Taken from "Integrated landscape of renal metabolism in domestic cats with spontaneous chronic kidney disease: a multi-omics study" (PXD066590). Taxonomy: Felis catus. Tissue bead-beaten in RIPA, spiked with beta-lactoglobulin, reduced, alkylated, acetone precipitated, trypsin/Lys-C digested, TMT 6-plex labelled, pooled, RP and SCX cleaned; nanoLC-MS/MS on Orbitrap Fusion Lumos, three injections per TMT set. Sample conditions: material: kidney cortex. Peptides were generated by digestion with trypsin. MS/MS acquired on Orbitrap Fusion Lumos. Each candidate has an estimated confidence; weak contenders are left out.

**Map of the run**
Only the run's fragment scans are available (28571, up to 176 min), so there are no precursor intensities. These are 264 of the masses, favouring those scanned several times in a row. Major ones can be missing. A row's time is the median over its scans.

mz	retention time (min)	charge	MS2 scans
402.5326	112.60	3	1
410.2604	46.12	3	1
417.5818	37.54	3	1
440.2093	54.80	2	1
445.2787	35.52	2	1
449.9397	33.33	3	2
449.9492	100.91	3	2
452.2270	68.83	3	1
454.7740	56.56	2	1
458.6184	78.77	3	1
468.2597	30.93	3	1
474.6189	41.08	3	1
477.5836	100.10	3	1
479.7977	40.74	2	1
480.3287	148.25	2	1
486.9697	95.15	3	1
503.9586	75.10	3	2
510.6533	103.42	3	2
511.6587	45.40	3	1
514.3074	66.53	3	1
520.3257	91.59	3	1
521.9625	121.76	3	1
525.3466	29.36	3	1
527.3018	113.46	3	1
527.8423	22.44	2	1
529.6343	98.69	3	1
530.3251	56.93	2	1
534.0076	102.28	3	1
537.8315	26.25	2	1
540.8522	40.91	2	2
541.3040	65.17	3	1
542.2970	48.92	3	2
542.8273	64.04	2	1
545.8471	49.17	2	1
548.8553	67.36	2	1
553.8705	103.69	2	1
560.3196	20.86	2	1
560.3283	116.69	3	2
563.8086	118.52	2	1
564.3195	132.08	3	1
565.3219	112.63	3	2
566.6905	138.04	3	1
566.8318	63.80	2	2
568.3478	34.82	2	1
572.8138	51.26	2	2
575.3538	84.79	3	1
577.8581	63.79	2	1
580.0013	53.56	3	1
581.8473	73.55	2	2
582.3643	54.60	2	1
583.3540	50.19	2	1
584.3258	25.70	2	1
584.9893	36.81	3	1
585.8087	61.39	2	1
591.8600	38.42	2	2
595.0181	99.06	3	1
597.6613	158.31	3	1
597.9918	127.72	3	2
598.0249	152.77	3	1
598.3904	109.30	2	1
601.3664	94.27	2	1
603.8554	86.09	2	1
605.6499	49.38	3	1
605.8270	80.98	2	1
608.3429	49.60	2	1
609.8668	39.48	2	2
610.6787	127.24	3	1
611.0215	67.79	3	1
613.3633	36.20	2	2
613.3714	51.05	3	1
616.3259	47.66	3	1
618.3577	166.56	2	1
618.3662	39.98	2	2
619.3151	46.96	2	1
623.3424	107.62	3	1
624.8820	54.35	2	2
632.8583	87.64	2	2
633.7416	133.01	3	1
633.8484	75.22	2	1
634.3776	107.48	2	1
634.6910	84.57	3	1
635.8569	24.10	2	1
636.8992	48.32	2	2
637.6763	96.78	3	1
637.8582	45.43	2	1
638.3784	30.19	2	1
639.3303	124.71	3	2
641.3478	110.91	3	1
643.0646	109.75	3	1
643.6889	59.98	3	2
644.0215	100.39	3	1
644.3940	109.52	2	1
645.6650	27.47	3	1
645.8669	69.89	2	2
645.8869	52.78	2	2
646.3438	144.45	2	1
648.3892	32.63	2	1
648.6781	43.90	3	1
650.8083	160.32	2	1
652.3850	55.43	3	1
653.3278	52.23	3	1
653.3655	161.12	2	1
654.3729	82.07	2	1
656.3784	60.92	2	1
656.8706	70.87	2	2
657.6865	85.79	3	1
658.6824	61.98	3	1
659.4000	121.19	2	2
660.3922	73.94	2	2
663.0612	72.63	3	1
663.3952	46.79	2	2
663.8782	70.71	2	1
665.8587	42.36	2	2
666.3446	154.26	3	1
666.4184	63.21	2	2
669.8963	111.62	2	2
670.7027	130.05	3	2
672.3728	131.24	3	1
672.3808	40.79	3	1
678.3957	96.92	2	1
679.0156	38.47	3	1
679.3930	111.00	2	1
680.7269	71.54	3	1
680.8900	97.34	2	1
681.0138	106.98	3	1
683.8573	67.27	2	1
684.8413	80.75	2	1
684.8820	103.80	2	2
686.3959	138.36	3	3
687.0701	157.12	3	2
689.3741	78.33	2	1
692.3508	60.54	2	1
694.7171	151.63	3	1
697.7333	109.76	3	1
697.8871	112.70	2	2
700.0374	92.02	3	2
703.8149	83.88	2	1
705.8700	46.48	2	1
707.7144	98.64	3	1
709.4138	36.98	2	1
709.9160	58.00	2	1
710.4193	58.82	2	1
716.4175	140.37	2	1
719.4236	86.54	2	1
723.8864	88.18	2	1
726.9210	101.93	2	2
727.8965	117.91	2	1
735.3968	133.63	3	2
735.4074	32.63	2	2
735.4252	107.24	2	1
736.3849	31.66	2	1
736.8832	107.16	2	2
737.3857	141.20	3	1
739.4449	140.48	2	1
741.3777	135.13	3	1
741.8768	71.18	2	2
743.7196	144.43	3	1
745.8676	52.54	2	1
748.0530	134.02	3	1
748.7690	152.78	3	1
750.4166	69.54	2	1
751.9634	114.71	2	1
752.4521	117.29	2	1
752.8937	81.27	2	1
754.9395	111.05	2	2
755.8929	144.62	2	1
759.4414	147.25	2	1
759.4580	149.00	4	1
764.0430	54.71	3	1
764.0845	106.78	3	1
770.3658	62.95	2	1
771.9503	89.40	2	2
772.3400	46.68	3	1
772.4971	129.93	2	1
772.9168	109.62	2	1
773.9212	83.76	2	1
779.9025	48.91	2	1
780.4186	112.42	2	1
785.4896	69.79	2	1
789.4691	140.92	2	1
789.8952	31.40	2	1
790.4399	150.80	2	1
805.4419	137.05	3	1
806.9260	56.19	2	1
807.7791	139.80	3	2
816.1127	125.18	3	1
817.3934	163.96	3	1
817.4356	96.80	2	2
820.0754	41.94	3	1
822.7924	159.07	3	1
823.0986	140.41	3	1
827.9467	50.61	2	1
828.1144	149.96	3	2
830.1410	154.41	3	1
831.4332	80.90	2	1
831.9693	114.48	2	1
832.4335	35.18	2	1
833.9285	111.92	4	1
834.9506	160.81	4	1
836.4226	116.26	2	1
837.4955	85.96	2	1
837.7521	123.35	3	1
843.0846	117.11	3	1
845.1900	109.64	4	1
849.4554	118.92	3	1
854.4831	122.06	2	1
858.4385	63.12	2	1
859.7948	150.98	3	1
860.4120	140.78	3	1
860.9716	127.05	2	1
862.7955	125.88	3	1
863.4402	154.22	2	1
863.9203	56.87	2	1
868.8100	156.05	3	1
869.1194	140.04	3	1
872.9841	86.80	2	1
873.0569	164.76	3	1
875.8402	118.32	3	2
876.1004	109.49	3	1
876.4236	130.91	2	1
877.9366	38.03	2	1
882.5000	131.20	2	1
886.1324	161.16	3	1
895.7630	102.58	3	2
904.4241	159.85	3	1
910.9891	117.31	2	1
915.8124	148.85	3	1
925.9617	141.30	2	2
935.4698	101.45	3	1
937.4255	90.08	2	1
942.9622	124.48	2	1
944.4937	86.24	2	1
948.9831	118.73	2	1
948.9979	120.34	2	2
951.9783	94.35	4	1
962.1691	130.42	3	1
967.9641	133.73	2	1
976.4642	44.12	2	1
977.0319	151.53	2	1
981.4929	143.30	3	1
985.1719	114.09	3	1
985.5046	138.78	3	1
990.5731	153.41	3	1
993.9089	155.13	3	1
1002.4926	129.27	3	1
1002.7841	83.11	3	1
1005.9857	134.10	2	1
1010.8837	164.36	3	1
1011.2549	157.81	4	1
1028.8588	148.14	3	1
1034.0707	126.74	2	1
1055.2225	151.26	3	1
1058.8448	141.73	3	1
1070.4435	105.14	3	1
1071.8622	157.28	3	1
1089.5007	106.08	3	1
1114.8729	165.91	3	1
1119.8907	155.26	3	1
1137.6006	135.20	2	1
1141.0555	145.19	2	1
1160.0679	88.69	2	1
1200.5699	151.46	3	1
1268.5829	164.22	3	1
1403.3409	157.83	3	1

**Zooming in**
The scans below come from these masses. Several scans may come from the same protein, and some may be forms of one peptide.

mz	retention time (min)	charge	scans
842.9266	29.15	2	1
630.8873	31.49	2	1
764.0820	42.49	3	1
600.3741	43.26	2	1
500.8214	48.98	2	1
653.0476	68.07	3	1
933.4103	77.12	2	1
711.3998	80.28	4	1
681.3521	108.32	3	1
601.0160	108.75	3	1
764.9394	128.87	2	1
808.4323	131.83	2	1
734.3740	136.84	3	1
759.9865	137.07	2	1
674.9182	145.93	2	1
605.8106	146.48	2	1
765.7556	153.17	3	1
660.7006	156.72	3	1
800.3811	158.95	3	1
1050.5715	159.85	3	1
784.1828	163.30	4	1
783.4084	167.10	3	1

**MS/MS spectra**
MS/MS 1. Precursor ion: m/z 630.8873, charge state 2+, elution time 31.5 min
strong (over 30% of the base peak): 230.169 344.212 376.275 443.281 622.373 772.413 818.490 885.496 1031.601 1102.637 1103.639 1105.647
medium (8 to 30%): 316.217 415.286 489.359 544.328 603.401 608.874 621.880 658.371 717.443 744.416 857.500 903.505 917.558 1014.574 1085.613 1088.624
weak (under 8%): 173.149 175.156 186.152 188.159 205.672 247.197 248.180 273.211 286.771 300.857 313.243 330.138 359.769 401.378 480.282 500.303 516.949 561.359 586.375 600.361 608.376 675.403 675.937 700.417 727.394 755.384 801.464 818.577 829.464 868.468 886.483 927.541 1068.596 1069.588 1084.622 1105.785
Proposed sequence: (tmt)-NVTNNLK(tmt) (confident, 99%)
Protein: Tropomyosin 4 (TPM4, A0ABI7YWS0)
Peak identities: 622.373: prec-NH3²⁺, 230.169: cleaved tag, 818.490: y5, 344.212: b1, 376.275: y1, 443.281: b2, 772.413: b5, 885.496: b6, 917.558: y6, 415.286: a2, 717.443: y4, 489.359: y2, 544.328: b3, 658.371: b4, 603.401: y3, 621.880: prec-H2O²⁺, 316.217: a1, 857.500: a6, 744.416: a5, 801.464: y5-NH3, 700.417: y4-NH3, 755.384: b5-NH3, 868.468: b6-NH3, 586.375: y3-NH3, 330.138: int(TNN)

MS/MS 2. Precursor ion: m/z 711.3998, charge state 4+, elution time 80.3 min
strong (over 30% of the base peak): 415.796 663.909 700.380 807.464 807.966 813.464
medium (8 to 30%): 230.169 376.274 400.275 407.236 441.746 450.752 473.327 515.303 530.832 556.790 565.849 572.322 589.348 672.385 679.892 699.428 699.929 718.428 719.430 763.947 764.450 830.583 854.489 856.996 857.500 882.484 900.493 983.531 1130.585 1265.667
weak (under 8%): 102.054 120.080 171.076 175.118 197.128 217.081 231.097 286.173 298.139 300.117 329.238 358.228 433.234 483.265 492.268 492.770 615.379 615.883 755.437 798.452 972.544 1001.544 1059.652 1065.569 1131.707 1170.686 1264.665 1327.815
Proposed sequence: (tmt)-VADGQISTEVSEAPVANDK(tmt)PK(tmt) (confident, 99%)
Protein: Transporter (SLC6A1, A0ABI7WQR7)
Peak identities: 700.380: b5, 663.909: y8²⁺, 807.966: y11²⁺ 13C, 807.464: y11²⁺, 415.796: y3²⁺, 813.464: b6, 699.929: y9²⁺ 13C, 699.428: y9²⁺, 230.169: cleaved tag, 473.327: y2, 565.849: y6²⁺, 764.450: y10²⁺ 13C, 857.500: y12²⁺ 13C, 376.274: y1, 515.303: b3, 1130.585: b9, 856.996: y12²⁺, 763.947: y10²⁺, 672.385: a5, 900.493: b7, 572.322: b4, 882.484: b7-H2O, 854.489: int(PVANDK(tmt)), 400.275: b2, 983.531: b8-H2O, 830.583: y3, 1059.652: y5, 755.437: y10-NH3²⁺, 217.081: int(SE), 329.238: b1, 197.128: int(PV), 231.097: int(TE), 298.139: int(EAP), 102.054: imm. E, 615.883: y7²⁺ 13C, 798.452: y11-H2O²⁺, 1001.544: b8, 615.379: y7²⁺

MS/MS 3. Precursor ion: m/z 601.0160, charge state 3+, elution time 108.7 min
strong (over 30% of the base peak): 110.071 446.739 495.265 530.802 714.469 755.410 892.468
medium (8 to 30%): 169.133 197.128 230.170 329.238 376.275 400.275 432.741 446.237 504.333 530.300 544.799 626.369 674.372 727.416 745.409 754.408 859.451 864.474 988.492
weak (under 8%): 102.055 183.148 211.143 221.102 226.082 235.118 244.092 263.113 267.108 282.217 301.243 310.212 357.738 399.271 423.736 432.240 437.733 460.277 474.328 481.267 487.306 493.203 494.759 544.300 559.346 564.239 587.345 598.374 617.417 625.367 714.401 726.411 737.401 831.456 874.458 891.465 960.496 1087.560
Proposed sequence: (tmt)-VMVDANEVPIQK(tmt) (confident, 99%)
Protein: Glycine amidinotransferase (GATM, A0ABI8A4C5)
Peak identities: 714.469: y4, 988.492: b7, 504.333: y2, 674.372: b4, 859.451: b6, 745.409: b5, 329.238: b1, 376.275: y1, 230.170: cleaved tag, 357.738: y4²⁺, 559.346: b3, 617.417: y3, 102.055: imm. E, 460.277: b2, 960.496: a7, 301.243: a1, 487.306: y2-NH3, 1087.560: b8, 310.212: int(VPI), 831.456: a6

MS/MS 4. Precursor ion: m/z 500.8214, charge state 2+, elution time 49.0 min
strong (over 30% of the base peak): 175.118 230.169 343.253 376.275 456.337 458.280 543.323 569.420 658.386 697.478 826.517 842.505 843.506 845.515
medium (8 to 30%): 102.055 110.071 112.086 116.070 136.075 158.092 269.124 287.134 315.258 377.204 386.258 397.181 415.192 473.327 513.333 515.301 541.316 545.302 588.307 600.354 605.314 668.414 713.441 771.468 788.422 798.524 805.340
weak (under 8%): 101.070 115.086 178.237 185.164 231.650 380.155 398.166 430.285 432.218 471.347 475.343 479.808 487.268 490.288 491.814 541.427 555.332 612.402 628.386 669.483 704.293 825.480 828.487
Proposed sequence: no confident match

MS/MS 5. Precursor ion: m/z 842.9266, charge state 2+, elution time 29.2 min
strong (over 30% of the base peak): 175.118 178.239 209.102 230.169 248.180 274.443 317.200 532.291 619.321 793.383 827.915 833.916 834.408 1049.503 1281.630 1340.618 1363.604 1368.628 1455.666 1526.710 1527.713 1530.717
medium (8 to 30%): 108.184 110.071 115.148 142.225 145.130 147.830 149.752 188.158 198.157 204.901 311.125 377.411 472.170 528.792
Proposed sequence: (tmt)-SSQSSSQQFSGIGR (confident, 99%)
Protein: RNA helicase (DDX17, A0ABI7YED6)
Peak identities: 834.408: prec-NH3²⁺, 833.916: prec-H2O²⁺, 230.169: cleaved tag, 1049.503: b8, 532.291: b3, 619.321: b4, 1368.628: y13, 1340.618: b11, 793.383: b6, 175.118: y1, 317.200: b1

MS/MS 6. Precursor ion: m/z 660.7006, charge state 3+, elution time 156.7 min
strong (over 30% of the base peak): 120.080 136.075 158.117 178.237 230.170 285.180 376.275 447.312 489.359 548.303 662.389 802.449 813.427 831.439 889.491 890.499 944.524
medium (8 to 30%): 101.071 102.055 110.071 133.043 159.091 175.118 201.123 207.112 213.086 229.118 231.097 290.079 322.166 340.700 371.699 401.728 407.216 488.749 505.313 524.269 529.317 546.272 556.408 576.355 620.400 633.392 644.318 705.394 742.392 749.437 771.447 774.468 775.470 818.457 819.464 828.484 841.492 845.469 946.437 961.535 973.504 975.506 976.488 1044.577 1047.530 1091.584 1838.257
Proposed sequence: (tmt)-SNDPVAYALAEMLK(tmt) (confident, 99%)
Protein: a variant or close relative of Tropomodulin 3 (TMOD3, A0ABI7ZNA3)
Peak identities: 376.275: y1, 136.075: imm. Y, 230.170: cleaved tag, 813.427: b6, 489.359: y2, 1047.530: b8, 102.055: imm. E, 749.437: y4, 620.400: y3, 546.272: b3, 976.488: b7, 742.392: b5

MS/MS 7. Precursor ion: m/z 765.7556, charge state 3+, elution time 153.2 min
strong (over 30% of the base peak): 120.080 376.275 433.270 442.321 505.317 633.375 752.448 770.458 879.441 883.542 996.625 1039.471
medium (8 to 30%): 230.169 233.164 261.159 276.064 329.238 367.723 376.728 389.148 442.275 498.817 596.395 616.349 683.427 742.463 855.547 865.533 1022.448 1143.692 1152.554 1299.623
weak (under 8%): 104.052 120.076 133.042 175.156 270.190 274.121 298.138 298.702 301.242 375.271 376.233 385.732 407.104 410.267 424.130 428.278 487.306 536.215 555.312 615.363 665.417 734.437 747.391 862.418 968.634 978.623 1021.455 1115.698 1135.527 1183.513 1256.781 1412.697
Proposed sequence: (tmt)-VLPGSSILFLC(cam)DMQEK(tmt) (confident, 99%)
Protein: Isochorismatase domain containing 2 (A0ABI7ZZQ1)
Peak identities: 770.458: b6, 883.542: b7, 996.625: b8, 376.275: y1, 752.448: b6-H2O, 442.321: b2, 505.317: y2, 1039.471: y6, 633.375: y3, 120.080: imm. F, 879.441: y5, 230.169: cleaved tag, 1143.692: b9, 1152.554: y7, 276.064: int(C(cam)D), 329.238: b1, 1299.623: y8, 616.349: y3-NH3, 865.533: b7-H2O, 233.164: int(LF-CO), 683.427: b5, 261.159: int(LF), 855.547: a7, 1022.448: y6-NH3, 596.395: b4, 742.463: a6, 389.148: int(LC(cam)D), 133.042: imm. C(cam), 1256.781: b10, 862.418: y5-NH3, 487.306: y2-H2O, 407.104: int(C(cam)DM), 665.417: b5-H2O, 1115.698: a9, 615.363: y3-H2O, 968.634: a8, 1021.455: y6-H2O, 301.242: a1, 104.052: imm. M, 536.215: int(FLC(cam)D), 555.312: int(PGSSIL), 274.121: int(LC(cam)), 747.391: y4-NH3, 1412.697: y9, 978.623: b8-H2O, 1135.527: y7-NH3

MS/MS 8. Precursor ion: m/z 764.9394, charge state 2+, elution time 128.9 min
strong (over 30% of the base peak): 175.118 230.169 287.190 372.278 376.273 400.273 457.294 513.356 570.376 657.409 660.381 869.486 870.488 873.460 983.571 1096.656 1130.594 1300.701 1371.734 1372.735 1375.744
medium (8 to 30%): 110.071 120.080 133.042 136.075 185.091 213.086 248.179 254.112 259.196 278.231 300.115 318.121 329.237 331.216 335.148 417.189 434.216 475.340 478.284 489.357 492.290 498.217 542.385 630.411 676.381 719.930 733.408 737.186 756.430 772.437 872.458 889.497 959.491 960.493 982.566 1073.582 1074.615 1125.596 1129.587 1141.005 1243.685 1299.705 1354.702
Proposed sequence: (tmt)-GLGLSPDLIVC(cam)R (confident, 99%)
Protein: CTP synthase (CTPS2, A0ABI7W2S4)
Peak identities: 230.169: cleaved tag, 660.381: y5, 869.486: b7, 400.273: b2, 175.118: y1, 657.409: b5, 457.294: b3, 372.278: a2, 287.190: b1, 570.376: b4, 417.189: y3-NH3, 982.566: b8, 872.458: y7, 318.121: y2-NH3, 959.491: y8, 1129.587: y10, 542.385: a4, 434.216: y3, 300.115: int(SPD), 335.148: y2, 259.196: a1, 133.042: imm. C(cam)

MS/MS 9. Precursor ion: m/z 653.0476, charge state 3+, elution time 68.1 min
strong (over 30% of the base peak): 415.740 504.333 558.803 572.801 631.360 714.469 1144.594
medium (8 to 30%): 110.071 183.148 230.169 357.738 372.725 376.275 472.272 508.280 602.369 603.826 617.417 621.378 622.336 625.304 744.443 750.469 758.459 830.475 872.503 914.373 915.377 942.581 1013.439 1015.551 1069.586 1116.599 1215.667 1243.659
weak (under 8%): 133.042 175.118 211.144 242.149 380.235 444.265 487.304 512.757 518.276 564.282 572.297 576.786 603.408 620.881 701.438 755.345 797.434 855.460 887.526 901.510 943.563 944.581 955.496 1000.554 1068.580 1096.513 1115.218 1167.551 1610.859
Compared with scan 3, the neutral mass is about 156.09 Da heavier. Shared peaks include scan 3's y1, y2, y3, y4 and y4²⁺. Moved by the same mass: that scan's b4 to 830.475 (b5 here), b5 to 901.510 (b6 here), b6 to 1015.551 (b7 here), b7 to 1144.594 (b8 here), b8 to 1243.659 (b9 here).
Proposed sequence: (tmt)-RVMVDANEVPIQK(tmt) (confident, 99%)
Protein: Glycine amidinotransferase (GATM, A0ABI8A4C5)
Peak identities: 714.469: y4, 572.801: b8²⁺, 504.333: y2, 1144.594: b8, 415.740: b5²⁺, 508.280: b7²⁺, 376.275: y1, 230.169: cleaved tag, 622.336: b9²⁺, 1116.599: a8, 183.148: int(PI-CO), 357.738: y4²⁺, 617.417: y3, 1215.667: a9, 1243.659: b9, 1015.551: b7, 830.475: b5, 942.581: y6, 487.304: y2-NH3, 242.149: int(IQ), 901.510: b6, 211.144: int(PI)

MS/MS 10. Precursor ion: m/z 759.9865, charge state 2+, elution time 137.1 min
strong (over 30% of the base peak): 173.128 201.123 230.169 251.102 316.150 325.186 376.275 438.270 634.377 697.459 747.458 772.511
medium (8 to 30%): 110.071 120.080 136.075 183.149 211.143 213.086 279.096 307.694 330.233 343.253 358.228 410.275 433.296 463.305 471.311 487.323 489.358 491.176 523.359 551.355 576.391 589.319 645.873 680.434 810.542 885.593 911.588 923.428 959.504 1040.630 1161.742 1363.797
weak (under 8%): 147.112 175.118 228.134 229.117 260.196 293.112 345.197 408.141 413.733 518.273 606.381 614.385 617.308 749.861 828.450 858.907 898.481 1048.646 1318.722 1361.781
Proposed sequence: (tmt)-QLYLPVLSK(tmt) (confident, 99%)
Protein: Importin N-terminal domain-containing protein (XPO1, A0ABI7VS72)
Peak identities: 230.169: cleaved tag, 772.511: y5, 747.458: b4, 376.275: y1, 634.377: b3, 136.075: imm. Y, 358.228: b1, 885.593: y6, 471.311: b2, 463.305: y2, 1161.742: y8, 576.391: y3, 330.233: a1, 606.381: a3

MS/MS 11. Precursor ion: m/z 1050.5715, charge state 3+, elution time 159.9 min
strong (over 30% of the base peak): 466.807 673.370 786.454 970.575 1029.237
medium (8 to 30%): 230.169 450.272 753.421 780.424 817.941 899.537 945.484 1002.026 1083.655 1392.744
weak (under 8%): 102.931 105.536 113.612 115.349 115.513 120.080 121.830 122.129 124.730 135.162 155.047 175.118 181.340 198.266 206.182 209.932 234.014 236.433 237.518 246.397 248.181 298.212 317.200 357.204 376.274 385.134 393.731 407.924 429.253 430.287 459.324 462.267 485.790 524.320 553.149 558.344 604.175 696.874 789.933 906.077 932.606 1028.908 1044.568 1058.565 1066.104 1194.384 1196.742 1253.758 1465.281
Proposed sequence: (tmt)-SLQDIIAILGM(ox)DELSEEDK(tmt)LTVSR (confident, 99%)
Protein: ATP synthase subunit beta (ATP5F1B, A0ABI7XJT4)
Peak identities: 1029.237: prec-CH4SO³⁺, 673.370: b4, 970.575: b7, 786.454: b5, 466.807: y6²⁺, 899.537: b6, 230.169: cleaved tag, 1083.655: b8, 817.941: y12²⁺, 753.421: y11²⁺, 1392.744: y10, 317.200: b1, 524.320: y7²⁺, 932.606: y6, 1044.568: prec-H2O³⁺, 1196.742: b9, 175.118: y1, 558.344: b3, 430.287: b2, 1253.758: b10, 696.874: y10²⁺, 462.267: y4, 298.212: int(IIA)

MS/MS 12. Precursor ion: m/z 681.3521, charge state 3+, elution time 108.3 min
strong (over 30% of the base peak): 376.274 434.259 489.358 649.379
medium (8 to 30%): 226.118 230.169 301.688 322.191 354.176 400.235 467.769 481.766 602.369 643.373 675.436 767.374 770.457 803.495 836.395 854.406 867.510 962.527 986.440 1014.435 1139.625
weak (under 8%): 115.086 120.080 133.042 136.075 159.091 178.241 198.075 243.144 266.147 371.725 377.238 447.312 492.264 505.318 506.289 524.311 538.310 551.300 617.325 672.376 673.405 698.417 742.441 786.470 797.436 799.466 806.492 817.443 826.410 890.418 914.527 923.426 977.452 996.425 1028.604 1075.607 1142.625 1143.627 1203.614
Proposed sequence: (tmt)-SSFESSC(cam)PQQWIK(tmt) (confident, 99%)
Protein: Cytochrome c oxidase assembly factor 6 (LOC101082948, A0ABI7YNJ9)
Peak identities: 376.274: y1, 489.358: y2, 675.436: y3, 1014.435: b7, 230.169: cleaved tag, 986.440: a7, 803.495: y4, 854.406: b6, 767.374: b5, 354.176: int(PQQ), 836.395: b6-H2O, 786.470: y4-NH3, 996.425: b7-H2O, 120.080: imm. F, 133.042: imm. C(cam), 1028.604: y6, 159.091: imm. W, 551.300: b3, 506.289: y6-NH3²⁺, 914.527: y5-NH3, 826.410: a6

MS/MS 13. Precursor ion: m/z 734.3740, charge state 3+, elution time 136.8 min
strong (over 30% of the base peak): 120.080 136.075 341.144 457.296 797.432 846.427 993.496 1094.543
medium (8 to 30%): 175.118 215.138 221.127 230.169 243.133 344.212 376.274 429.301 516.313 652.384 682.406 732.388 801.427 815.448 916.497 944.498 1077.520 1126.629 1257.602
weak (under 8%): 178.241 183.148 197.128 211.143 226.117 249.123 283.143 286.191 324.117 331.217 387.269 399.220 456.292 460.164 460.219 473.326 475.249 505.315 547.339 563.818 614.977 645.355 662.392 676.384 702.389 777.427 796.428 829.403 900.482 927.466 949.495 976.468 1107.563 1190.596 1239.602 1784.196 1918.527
Proposed sequence: (tmt)-NIPQDFYTFNSEEIVR (confident, 99%)
Protein: Ectonucleotide pyrophosphatase/phosphodiesterase family member 3 (ENPP3, A0ABI7XG65)
Peak identities: 457.296: b2, 797.432: b5, 120.080: imm. F, 1094.543: y9, 846.427: y7, 136.075: imm. Y, 993.496: y8, 341.144: int(PQD), 944.498: b6, 230.169: cleaved tag, 344.212: b1, 429.301: a2, 1257.602: y10, 732.388: y6, 682.406: b4, 215.138: int(EI-CO), 175.118: y1, 1077.520: y9-NH3, 516.313: y4, 221.127: int(TF-CO), 243.133: int(EI), 829.403: y7-NH3, 645.355: y5, 211.143: int(IP), 387.269: y3, 183.148: int(IP-CO), 1190.596: b8-H2O, 1239.602: y10-H2O, 1107.563: b7, 976.468: y8-NH3, 226.117: int(PQ), 249.123: int(TF), 927.466: b6-NH3, 460.164: int(NSEE)

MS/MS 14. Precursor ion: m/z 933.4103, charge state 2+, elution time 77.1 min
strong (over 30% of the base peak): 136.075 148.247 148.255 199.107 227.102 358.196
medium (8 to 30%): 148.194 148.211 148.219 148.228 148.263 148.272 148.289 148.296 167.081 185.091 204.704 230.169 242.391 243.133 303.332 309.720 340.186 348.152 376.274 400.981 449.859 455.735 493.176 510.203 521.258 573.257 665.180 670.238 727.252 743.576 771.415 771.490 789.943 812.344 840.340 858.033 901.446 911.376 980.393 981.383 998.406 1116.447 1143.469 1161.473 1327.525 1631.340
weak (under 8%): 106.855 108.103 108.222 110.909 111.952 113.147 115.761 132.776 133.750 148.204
Proposed sequence: NSGNHC(cam)GIASYPSYPEI (confident, 99%)
Protein: Cathepsin S (CTSS, A0ABI7ZW52)
Peak identities: 358.196: y3, 136.075: imm. Y, 840.340: b8, 243.133: y2-H2O, 911.376: b9, 980.393: b10-H2O, 510.203: b5, 727.252: b7, 521.258: y4, 998.406: b10, 1161.473: b11, 981.383: b10-NH3, 340.186: y3-H2O, 812.344: a8, 1143.469: b11-H2O, 493.176: b5-NH3, 670.238: b6, 348.152: int(SYP)

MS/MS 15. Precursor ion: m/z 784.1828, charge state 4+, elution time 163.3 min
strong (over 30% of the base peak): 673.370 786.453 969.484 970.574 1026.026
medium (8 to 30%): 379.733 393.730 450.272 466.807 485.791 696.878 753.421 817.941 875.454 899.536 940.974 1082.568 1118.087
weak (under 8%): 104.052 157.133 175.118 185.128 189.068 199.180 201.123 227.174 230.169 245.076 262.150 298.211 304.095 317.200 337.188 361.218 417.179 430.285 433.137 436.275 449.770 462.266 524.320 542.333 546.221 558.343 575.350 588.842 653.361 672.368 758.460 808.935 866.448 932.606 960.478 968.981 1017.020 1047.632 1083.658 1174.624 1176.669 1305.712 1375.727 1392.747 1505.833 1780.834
Against scan 11, this peptide measures about 15.99 Da lighter. The peaks in common include scan 11's y4, y6, y6²⁺, y7²⁺, y10, y10²⁺, y11²⁺ and y12²⁺.
Proposed sequence: (tmt)-SLQDIIAILGMDELSEEDK(tmt)LTVSR (confident, 99%)
Protein: ATP synthase subunit beta (ATP5F1B, A0ABI7XJT4)
Peak identities: 969.484: y15²⁺, 786.453: b5, 673.370: b4, 970.574: b7, 1026.026: y16²⁺, 817.941: y12²⁺, 899.536: b6, 466.807: y6²⁺, 940.974: y14²⁺, 875.454: y13²⁺, 1082.568: y17²⁺, 1118.087: y18²⁺, 753.421: y11²⁺, 696.878: y10²⁺, 1083.658: b8, 960.478: y15-H2O²⁺, 932.606: y6, 558.343: b3, 588.842: y8²⁺, 1392.747: y10, 230.169: cleaved tag, 808.935: y12-H2O²⁺, 175.118: y1, 462.266: y4, 185.128: int(IA), 430.285: b2, 304.095: int(GMD), 157.133: int(IA-CO), 245.076: int(DE), 653.361: y9²⁺, 1047.632: y7, 524.320: y7²⁺, 262.150: y2, 575.350: y5, 1174.624: y19²⁺, 1017.020: y16-H2O²⁺, 361.218: y3, 199.180: int(II-CO), 866.448: y13-H2O²⁺, 1176.669: y8, 227.174: int(II), 1305.712: y9, 201.123: int(LS), 417.179: int(LGMD), 758.460: a5, 433.137: int(GMDE), 298.211: int(IIA), 1505.833: y11, 189.068: int(GM), 317.200: b1, 1375.727: y10-NH3, 104.052: imm. M

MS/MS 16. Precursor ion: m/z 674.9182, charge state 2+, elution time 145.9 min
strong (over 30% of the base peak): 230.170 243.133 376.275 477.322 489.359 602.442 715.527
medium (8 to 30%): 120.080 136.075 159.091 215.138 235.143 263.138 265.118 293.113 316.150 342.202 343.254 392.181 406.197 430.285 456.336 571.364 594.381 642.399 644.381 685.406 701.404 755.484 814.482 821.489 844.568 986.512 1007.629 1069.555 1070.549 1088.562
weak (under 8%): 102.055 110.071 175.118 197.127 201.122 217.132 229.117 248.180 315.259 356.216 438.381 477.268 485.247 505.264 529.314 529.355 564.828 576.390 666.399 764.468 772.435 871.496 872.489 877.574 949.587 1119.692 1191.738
Proposed sequence: LEVYELLLK(tmt) (confident, 99%)
Protein: Inter-alpha-trypsin inhibitor heavy chain 4 (ITIH4, A0ABI7XZM6)
Peak identities: 376.275: y1, 489.359: y2, 243.133: b2, 602.442: y3, 230.170: cleaved tag, 715.527: y4, 844.568: y5, 1007.629: y6, 215.138: a2, 136.075: imm. Y, 293.113: int(YE), 406.197: int(YEL), 392.181: int(EVY), 263.138: int(VY), 235.143: int(VY-CO), 342.202: b3, 265.118: int(YE-CO), 505.264: b4, 356.216: int(ELL), 666.399: prec-NH3²⁺, 229.117: int(EV), 477.268: a4, 201.122: int(EV-CO), 102.055: imm. E

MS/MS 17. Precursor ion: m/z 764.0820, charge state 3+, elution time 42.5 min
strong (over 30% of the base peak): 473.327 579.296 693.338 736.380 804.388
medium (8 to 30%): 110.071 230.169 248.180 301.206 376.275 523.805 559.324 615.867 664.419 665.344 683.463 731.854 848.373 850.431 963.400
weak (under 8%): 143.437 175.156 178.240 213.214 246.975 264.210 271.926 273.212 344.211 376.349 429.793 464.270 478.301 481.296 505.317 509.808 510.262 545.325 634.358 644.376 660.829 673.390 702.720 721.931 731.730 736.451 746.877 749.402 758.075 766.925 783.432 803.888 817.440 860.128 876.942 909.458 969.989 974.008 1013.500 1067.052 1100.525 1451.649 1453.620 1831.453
Proposed sequence: (tmt)-NSC(cam)AADDK(tmt)ATDPLPK(tmt) (confident, 99%)
Protein: Glycine amidinotransferase (GATM, A0ABI8A4C5)
Peak identities: 804.388: b11²⁺, 473.327: y2, 683.463: y4, 230.169: cleaved tag, 376.275: y1, 664.419: y8²⁺, 963.400: b7, 848.373: b6, 909.458: b13²⁺, 660.829: b8²⁺, 721.931: y9²⁺, 758.075: prec-H2O³⁺, 344.211: b1, 746.877: b10²⁺, 974.008: y14²⁺

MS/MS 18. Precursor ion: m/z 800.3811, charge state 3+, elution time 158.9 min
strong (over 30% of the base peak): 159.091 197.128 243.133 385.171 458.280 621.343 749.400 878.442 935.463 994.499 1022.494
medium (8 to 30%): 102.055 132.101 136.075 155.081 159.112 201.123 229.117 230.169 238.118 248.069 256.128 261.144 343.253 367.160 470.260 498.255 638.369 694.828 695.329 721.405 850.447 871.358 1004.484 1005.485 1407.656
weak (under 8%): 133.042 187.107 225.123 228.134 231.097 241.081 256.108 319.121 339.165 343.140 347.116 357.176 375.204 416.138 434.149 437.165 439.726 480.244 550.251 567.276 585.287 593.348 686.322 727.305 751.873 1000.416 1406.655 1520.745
Proposed sequence: (tmt)-LDYQEGSPGTEISC(cam)WSVEL (confident, 99%)
Protein: Inter-alpha-trypsin inhibitor heavy chain 4 (ITIH4, A0ABI7XZM6)
Peak identities: 1022.494: b7, 243.133: y2-H2O, 458.280: b2, 749.400: b4, 621.343: b3, 935.463: b6, 994.499: a7, 159.091: imm. W, 878.442: b5, 385.171: int(PGTE), 1005.485: b7-H2O 13C, 1004.484: b7-H2O, 132.101: y1, 248.069: int(SC(cam)), 238.118: int(PGT-H2O), 102.055: imm. E, 230.169: cleaved tag, 498.255: int(PGTEI), 256.128: int(PGT), 229.117: int(VE), 261.144: y2, 343.253: b1, 721.405: a4, 159.112: int(SV-CO), 136.075: imm. Y, 155.081: int(PG), 850.447: a5, 201.123: int(IS), 187.107: int(SV), 585.287: int(PGTEIS), 133.042: imm. C(cam), 1406.655: b11, 593.348: a3, 319.121: int(C(cam)W-CO), 231.097: int(TE), 416.138: int(SC(cam)W-H2O), 347.116: int(C(cam)W), 434.149: int(SC(cam)W)

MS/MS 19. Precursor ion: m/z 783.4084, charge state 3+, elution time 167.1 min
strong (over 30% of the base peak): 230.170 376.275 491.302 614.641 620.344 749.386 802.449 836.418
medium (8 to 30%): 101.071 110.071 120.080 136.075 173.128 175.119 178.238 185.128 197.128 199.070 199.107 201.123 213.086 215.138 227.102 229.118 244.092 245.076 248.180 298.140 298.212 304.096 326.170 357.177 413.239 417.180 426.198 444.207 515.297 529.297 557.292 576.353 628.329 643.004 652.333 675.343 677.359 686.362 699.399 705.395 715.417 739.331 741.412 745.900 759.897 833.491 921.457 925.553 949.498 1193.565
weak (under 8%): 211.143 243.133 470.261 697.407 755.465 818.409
Proposed sequence: SLQDIIAILGMDELSEEDK(tmt) (confident, 98%)
Protein: ATP synthase subunit beta (ATP5F1B, A0ABI7XJT4)
Peak identities: 836.418: y5, 376.275: y1, 620.344: y3, 491.302: y2, 230.170: cleaved tag, 749.386: y4, 444.207: b4, 949.498: y6, 741.412: b7, 201.123: b2, 173.128: a2, 357.177: int(LQD), 557.292: b5, 1193.565: y8, 417.180: int(LGMD), 426.198: b4-H2O, 298.212: int(IIA), 304.096: int(GMD), 101.071: imm. Q, 529.297: a5, 413.239: int(DIIA), 818.409: y5-H2O, 470.261: int(LQDI)

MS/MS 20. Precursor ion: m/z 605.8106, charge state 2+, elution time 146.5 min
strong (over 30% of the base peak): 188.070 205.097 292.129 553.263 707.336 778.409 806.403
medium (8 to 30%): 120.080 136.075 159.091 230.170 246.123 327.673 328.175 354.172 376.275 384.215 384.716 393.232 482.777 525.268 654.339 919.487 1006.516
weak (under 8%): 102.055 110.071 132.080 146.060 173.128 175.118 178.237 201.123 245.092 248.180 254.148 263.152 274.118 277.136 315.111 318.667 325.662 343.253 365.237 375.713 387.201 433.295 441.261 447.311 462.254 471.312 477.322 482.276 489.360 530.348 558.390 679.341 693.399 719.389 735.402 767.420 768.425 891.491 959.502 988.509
Proposed sequence: (tmt)-YC(cam)PGVLSW (confident, 99%)
Protein: Inositol oxygenase (MIOX, A0ABI7ZJD1)
Peak identities: 806.403: b5, 707.336: b4, 778.409: a5, 553.263: b2, 205.097: y1, 292.129: y2, 919.487: b6, 230.170: cleaved tag, 159.091: imm. W, 393.232: b1, 1006.516: b7, 525.268: a2, 136.075: imm. Y, 173.128: int(LS-CO), 891.491: a6, 201.123: int(LS), 274.118: y2-H2O, 254.148: int(PGV), 988.509: b7-H2O, 365.237: a1, 679.341: a4, 387.201: y3-H2O, 315.111: int(C(cam)PG)

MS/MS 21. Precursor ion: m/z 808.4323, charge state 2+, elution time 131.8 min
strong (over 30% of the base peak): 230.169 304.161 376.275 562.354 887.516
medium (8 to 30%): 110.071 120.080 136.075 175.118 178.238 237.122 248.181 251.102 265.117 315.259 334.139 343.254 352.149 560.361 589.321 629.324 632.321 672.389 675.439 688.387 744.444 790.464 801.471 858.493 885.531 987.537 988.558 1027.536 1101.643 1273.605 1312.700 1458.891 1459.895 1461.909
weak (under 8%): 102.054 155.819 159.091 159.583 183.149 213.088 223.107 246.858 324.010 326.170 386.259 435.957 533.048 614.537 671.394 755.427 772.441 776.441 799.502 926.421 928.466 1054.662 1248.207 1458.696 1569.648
Proposed sequence: (tmt)-IMN(deam)VIGEPIDER (confident, 98%)
Protein: ATP synthase subunit beta (ATP5F1B, A0ABI7XJT4)
Peak identities: 304.161: y2, 230.169: cleaved tag, 589.321: b3, 987.537: b7, 1273.605: y11, 688.387: b4, 175.118: y1, 629.324: y5, 343.254: b1, 1027.536: y9, 801.471: b5, 1312.700: b10, 315.259: a1, 858.493: b6, 928.466: y8, 326.170: int(PID), 102.054: imm. E

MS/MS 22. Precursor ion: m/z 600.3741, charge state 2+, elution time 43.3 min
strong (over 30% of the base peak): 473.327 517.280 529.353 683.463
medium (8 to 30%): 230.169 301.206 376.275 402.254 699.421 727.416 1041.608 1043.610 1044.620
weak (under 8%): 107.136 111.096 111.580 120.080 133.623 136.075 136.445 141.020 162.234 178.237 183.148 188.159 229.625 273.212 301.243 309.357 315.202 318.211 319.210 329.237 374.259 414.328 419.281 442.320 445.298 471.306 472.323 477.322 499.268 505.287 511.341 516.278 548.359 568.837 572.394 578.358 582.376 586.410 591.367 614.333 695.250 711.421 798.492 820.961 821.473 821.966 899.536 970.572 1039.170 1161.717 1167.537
Against scan 17, this peptide measures about 1090.49 Da lighter. The peaks in common include scan 17's y1, y2 and y4.
Proposed sequence: (tmt)-ATDPLPK(tmt) (confident, 99%)
Protein: Glycine amidinotransferase (GATM, A0ABI8A4C5)
Peak identities: 517.280: b3, 473.327: y2, 683.463: y4, 230.169: cleaved tag, 727.416: b5, 301.206: b1, 699.421: a5, 376.275: y1, 402.254: b2, 273.212: a1, 586.410: y3, 591.367: prec-H2O²⁺, 899.536: y6, 614.333: b4, 798.492: y5, 499.268: b3-H2O, 374.259: a2

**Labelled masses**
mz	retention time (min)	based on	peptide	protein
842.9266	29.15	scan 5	(tmt)-SSQSSSQQFSGIGR	DDX17
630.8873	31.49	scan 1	(tmt)-NVTNNLK(tmt)	TPM4
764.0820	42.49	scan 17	(tmt)-NSC(cam)AADDK(tmt)ATDPLPK(tmt)	GATM
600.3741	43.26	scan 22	(tmt)-ATDPLPK(tmt)	GATM
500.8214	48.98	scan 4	not assigned	-
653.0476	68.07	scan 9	(tmt)-RVMVDANEVPIQK(tmt)	GATM
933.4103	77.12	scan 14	NSGNHC(cam)GIASYPSYPEI	CTSS
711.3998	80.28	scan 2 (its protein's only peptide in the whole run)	(tmt)-VADGQISTEVSEAPVANDK(tmt)PK(tmt)	SLC6A1 (rests on one peptide)
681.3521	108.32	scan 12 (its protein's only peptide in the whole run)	(tmt)-SSFESSC(cam)PQQWIK(tmt)	Cytochrome c oxidase assembly factor 6 (A0ABI7YNJ9) (rests on one peptide)
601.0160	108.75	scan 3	(tmt)-VMVDANEVPIQK(tmt)	GATM
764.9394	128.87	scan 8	(tmt)-GLGLSPDLIVC(cam)R	CTPS2
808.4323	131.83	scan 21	(tmt)-IMN(deam)VIGEPIDER	ATP5F1B
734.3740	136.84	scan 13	(tmt)-NIPQDFYTFNSEEIVR	ENPP3
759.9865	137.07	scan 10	(tmt)-QLYLPVLSK(tmt)	XPO1
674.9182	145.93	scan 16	LEVYELLLK(tmt)	ITIH4
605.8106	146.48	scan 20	(tmt)-YC(cam)PGVLSW	MIOX
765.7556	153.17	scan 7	(tmt)-VLPGSSILFLC(cam)DMQEK(tmt)	Isochorismatase domain containing 2 (A0ABI7ZZQ1)
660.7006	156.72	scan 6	(tmt)-SNDPVAYALAEMLK(tmt)	a variant or close relative of TMOD3
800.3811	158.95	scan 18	(tmt)-LDYQEGSPGTEISC(cam)WSVEL	ITIH4
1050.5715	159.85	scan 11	(tmt)-SLQDIIAILGM(ox)DELSEEDK(tmt)LTVSR	ATP5F1B
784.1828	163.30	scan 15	(tmt)-SLQDIIAILGMDELSEEDK(tmt)LTVSR	ATP5F1B
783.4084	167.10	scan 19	SLQDIIAILGMDELSEEDK(tmt)	ATP5F1B

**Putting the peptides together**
- Scans 3, 9, 17 and 22: 4 peptides of Glycine amidinotransferase (GATM, A0ABI8A4C5). These scans cover residues 80-94 and 401-413 of its 455 residues.
- Scans 11, 15, 19 and 21: 3 peptides of ATP synthase subunit beta (ATP5F1B, A0ABI7XJT4). These scans cover residues 144-155 and 433-456 of its 528 residues.
- Scans 16 and 18: 2 peptides of Inter-alpha-trypsin inhibitor heavy chain 4 (ITIH4, A0ABI7XZM6). These scans cover residues 209-217 and 970-988 of its 988 residues.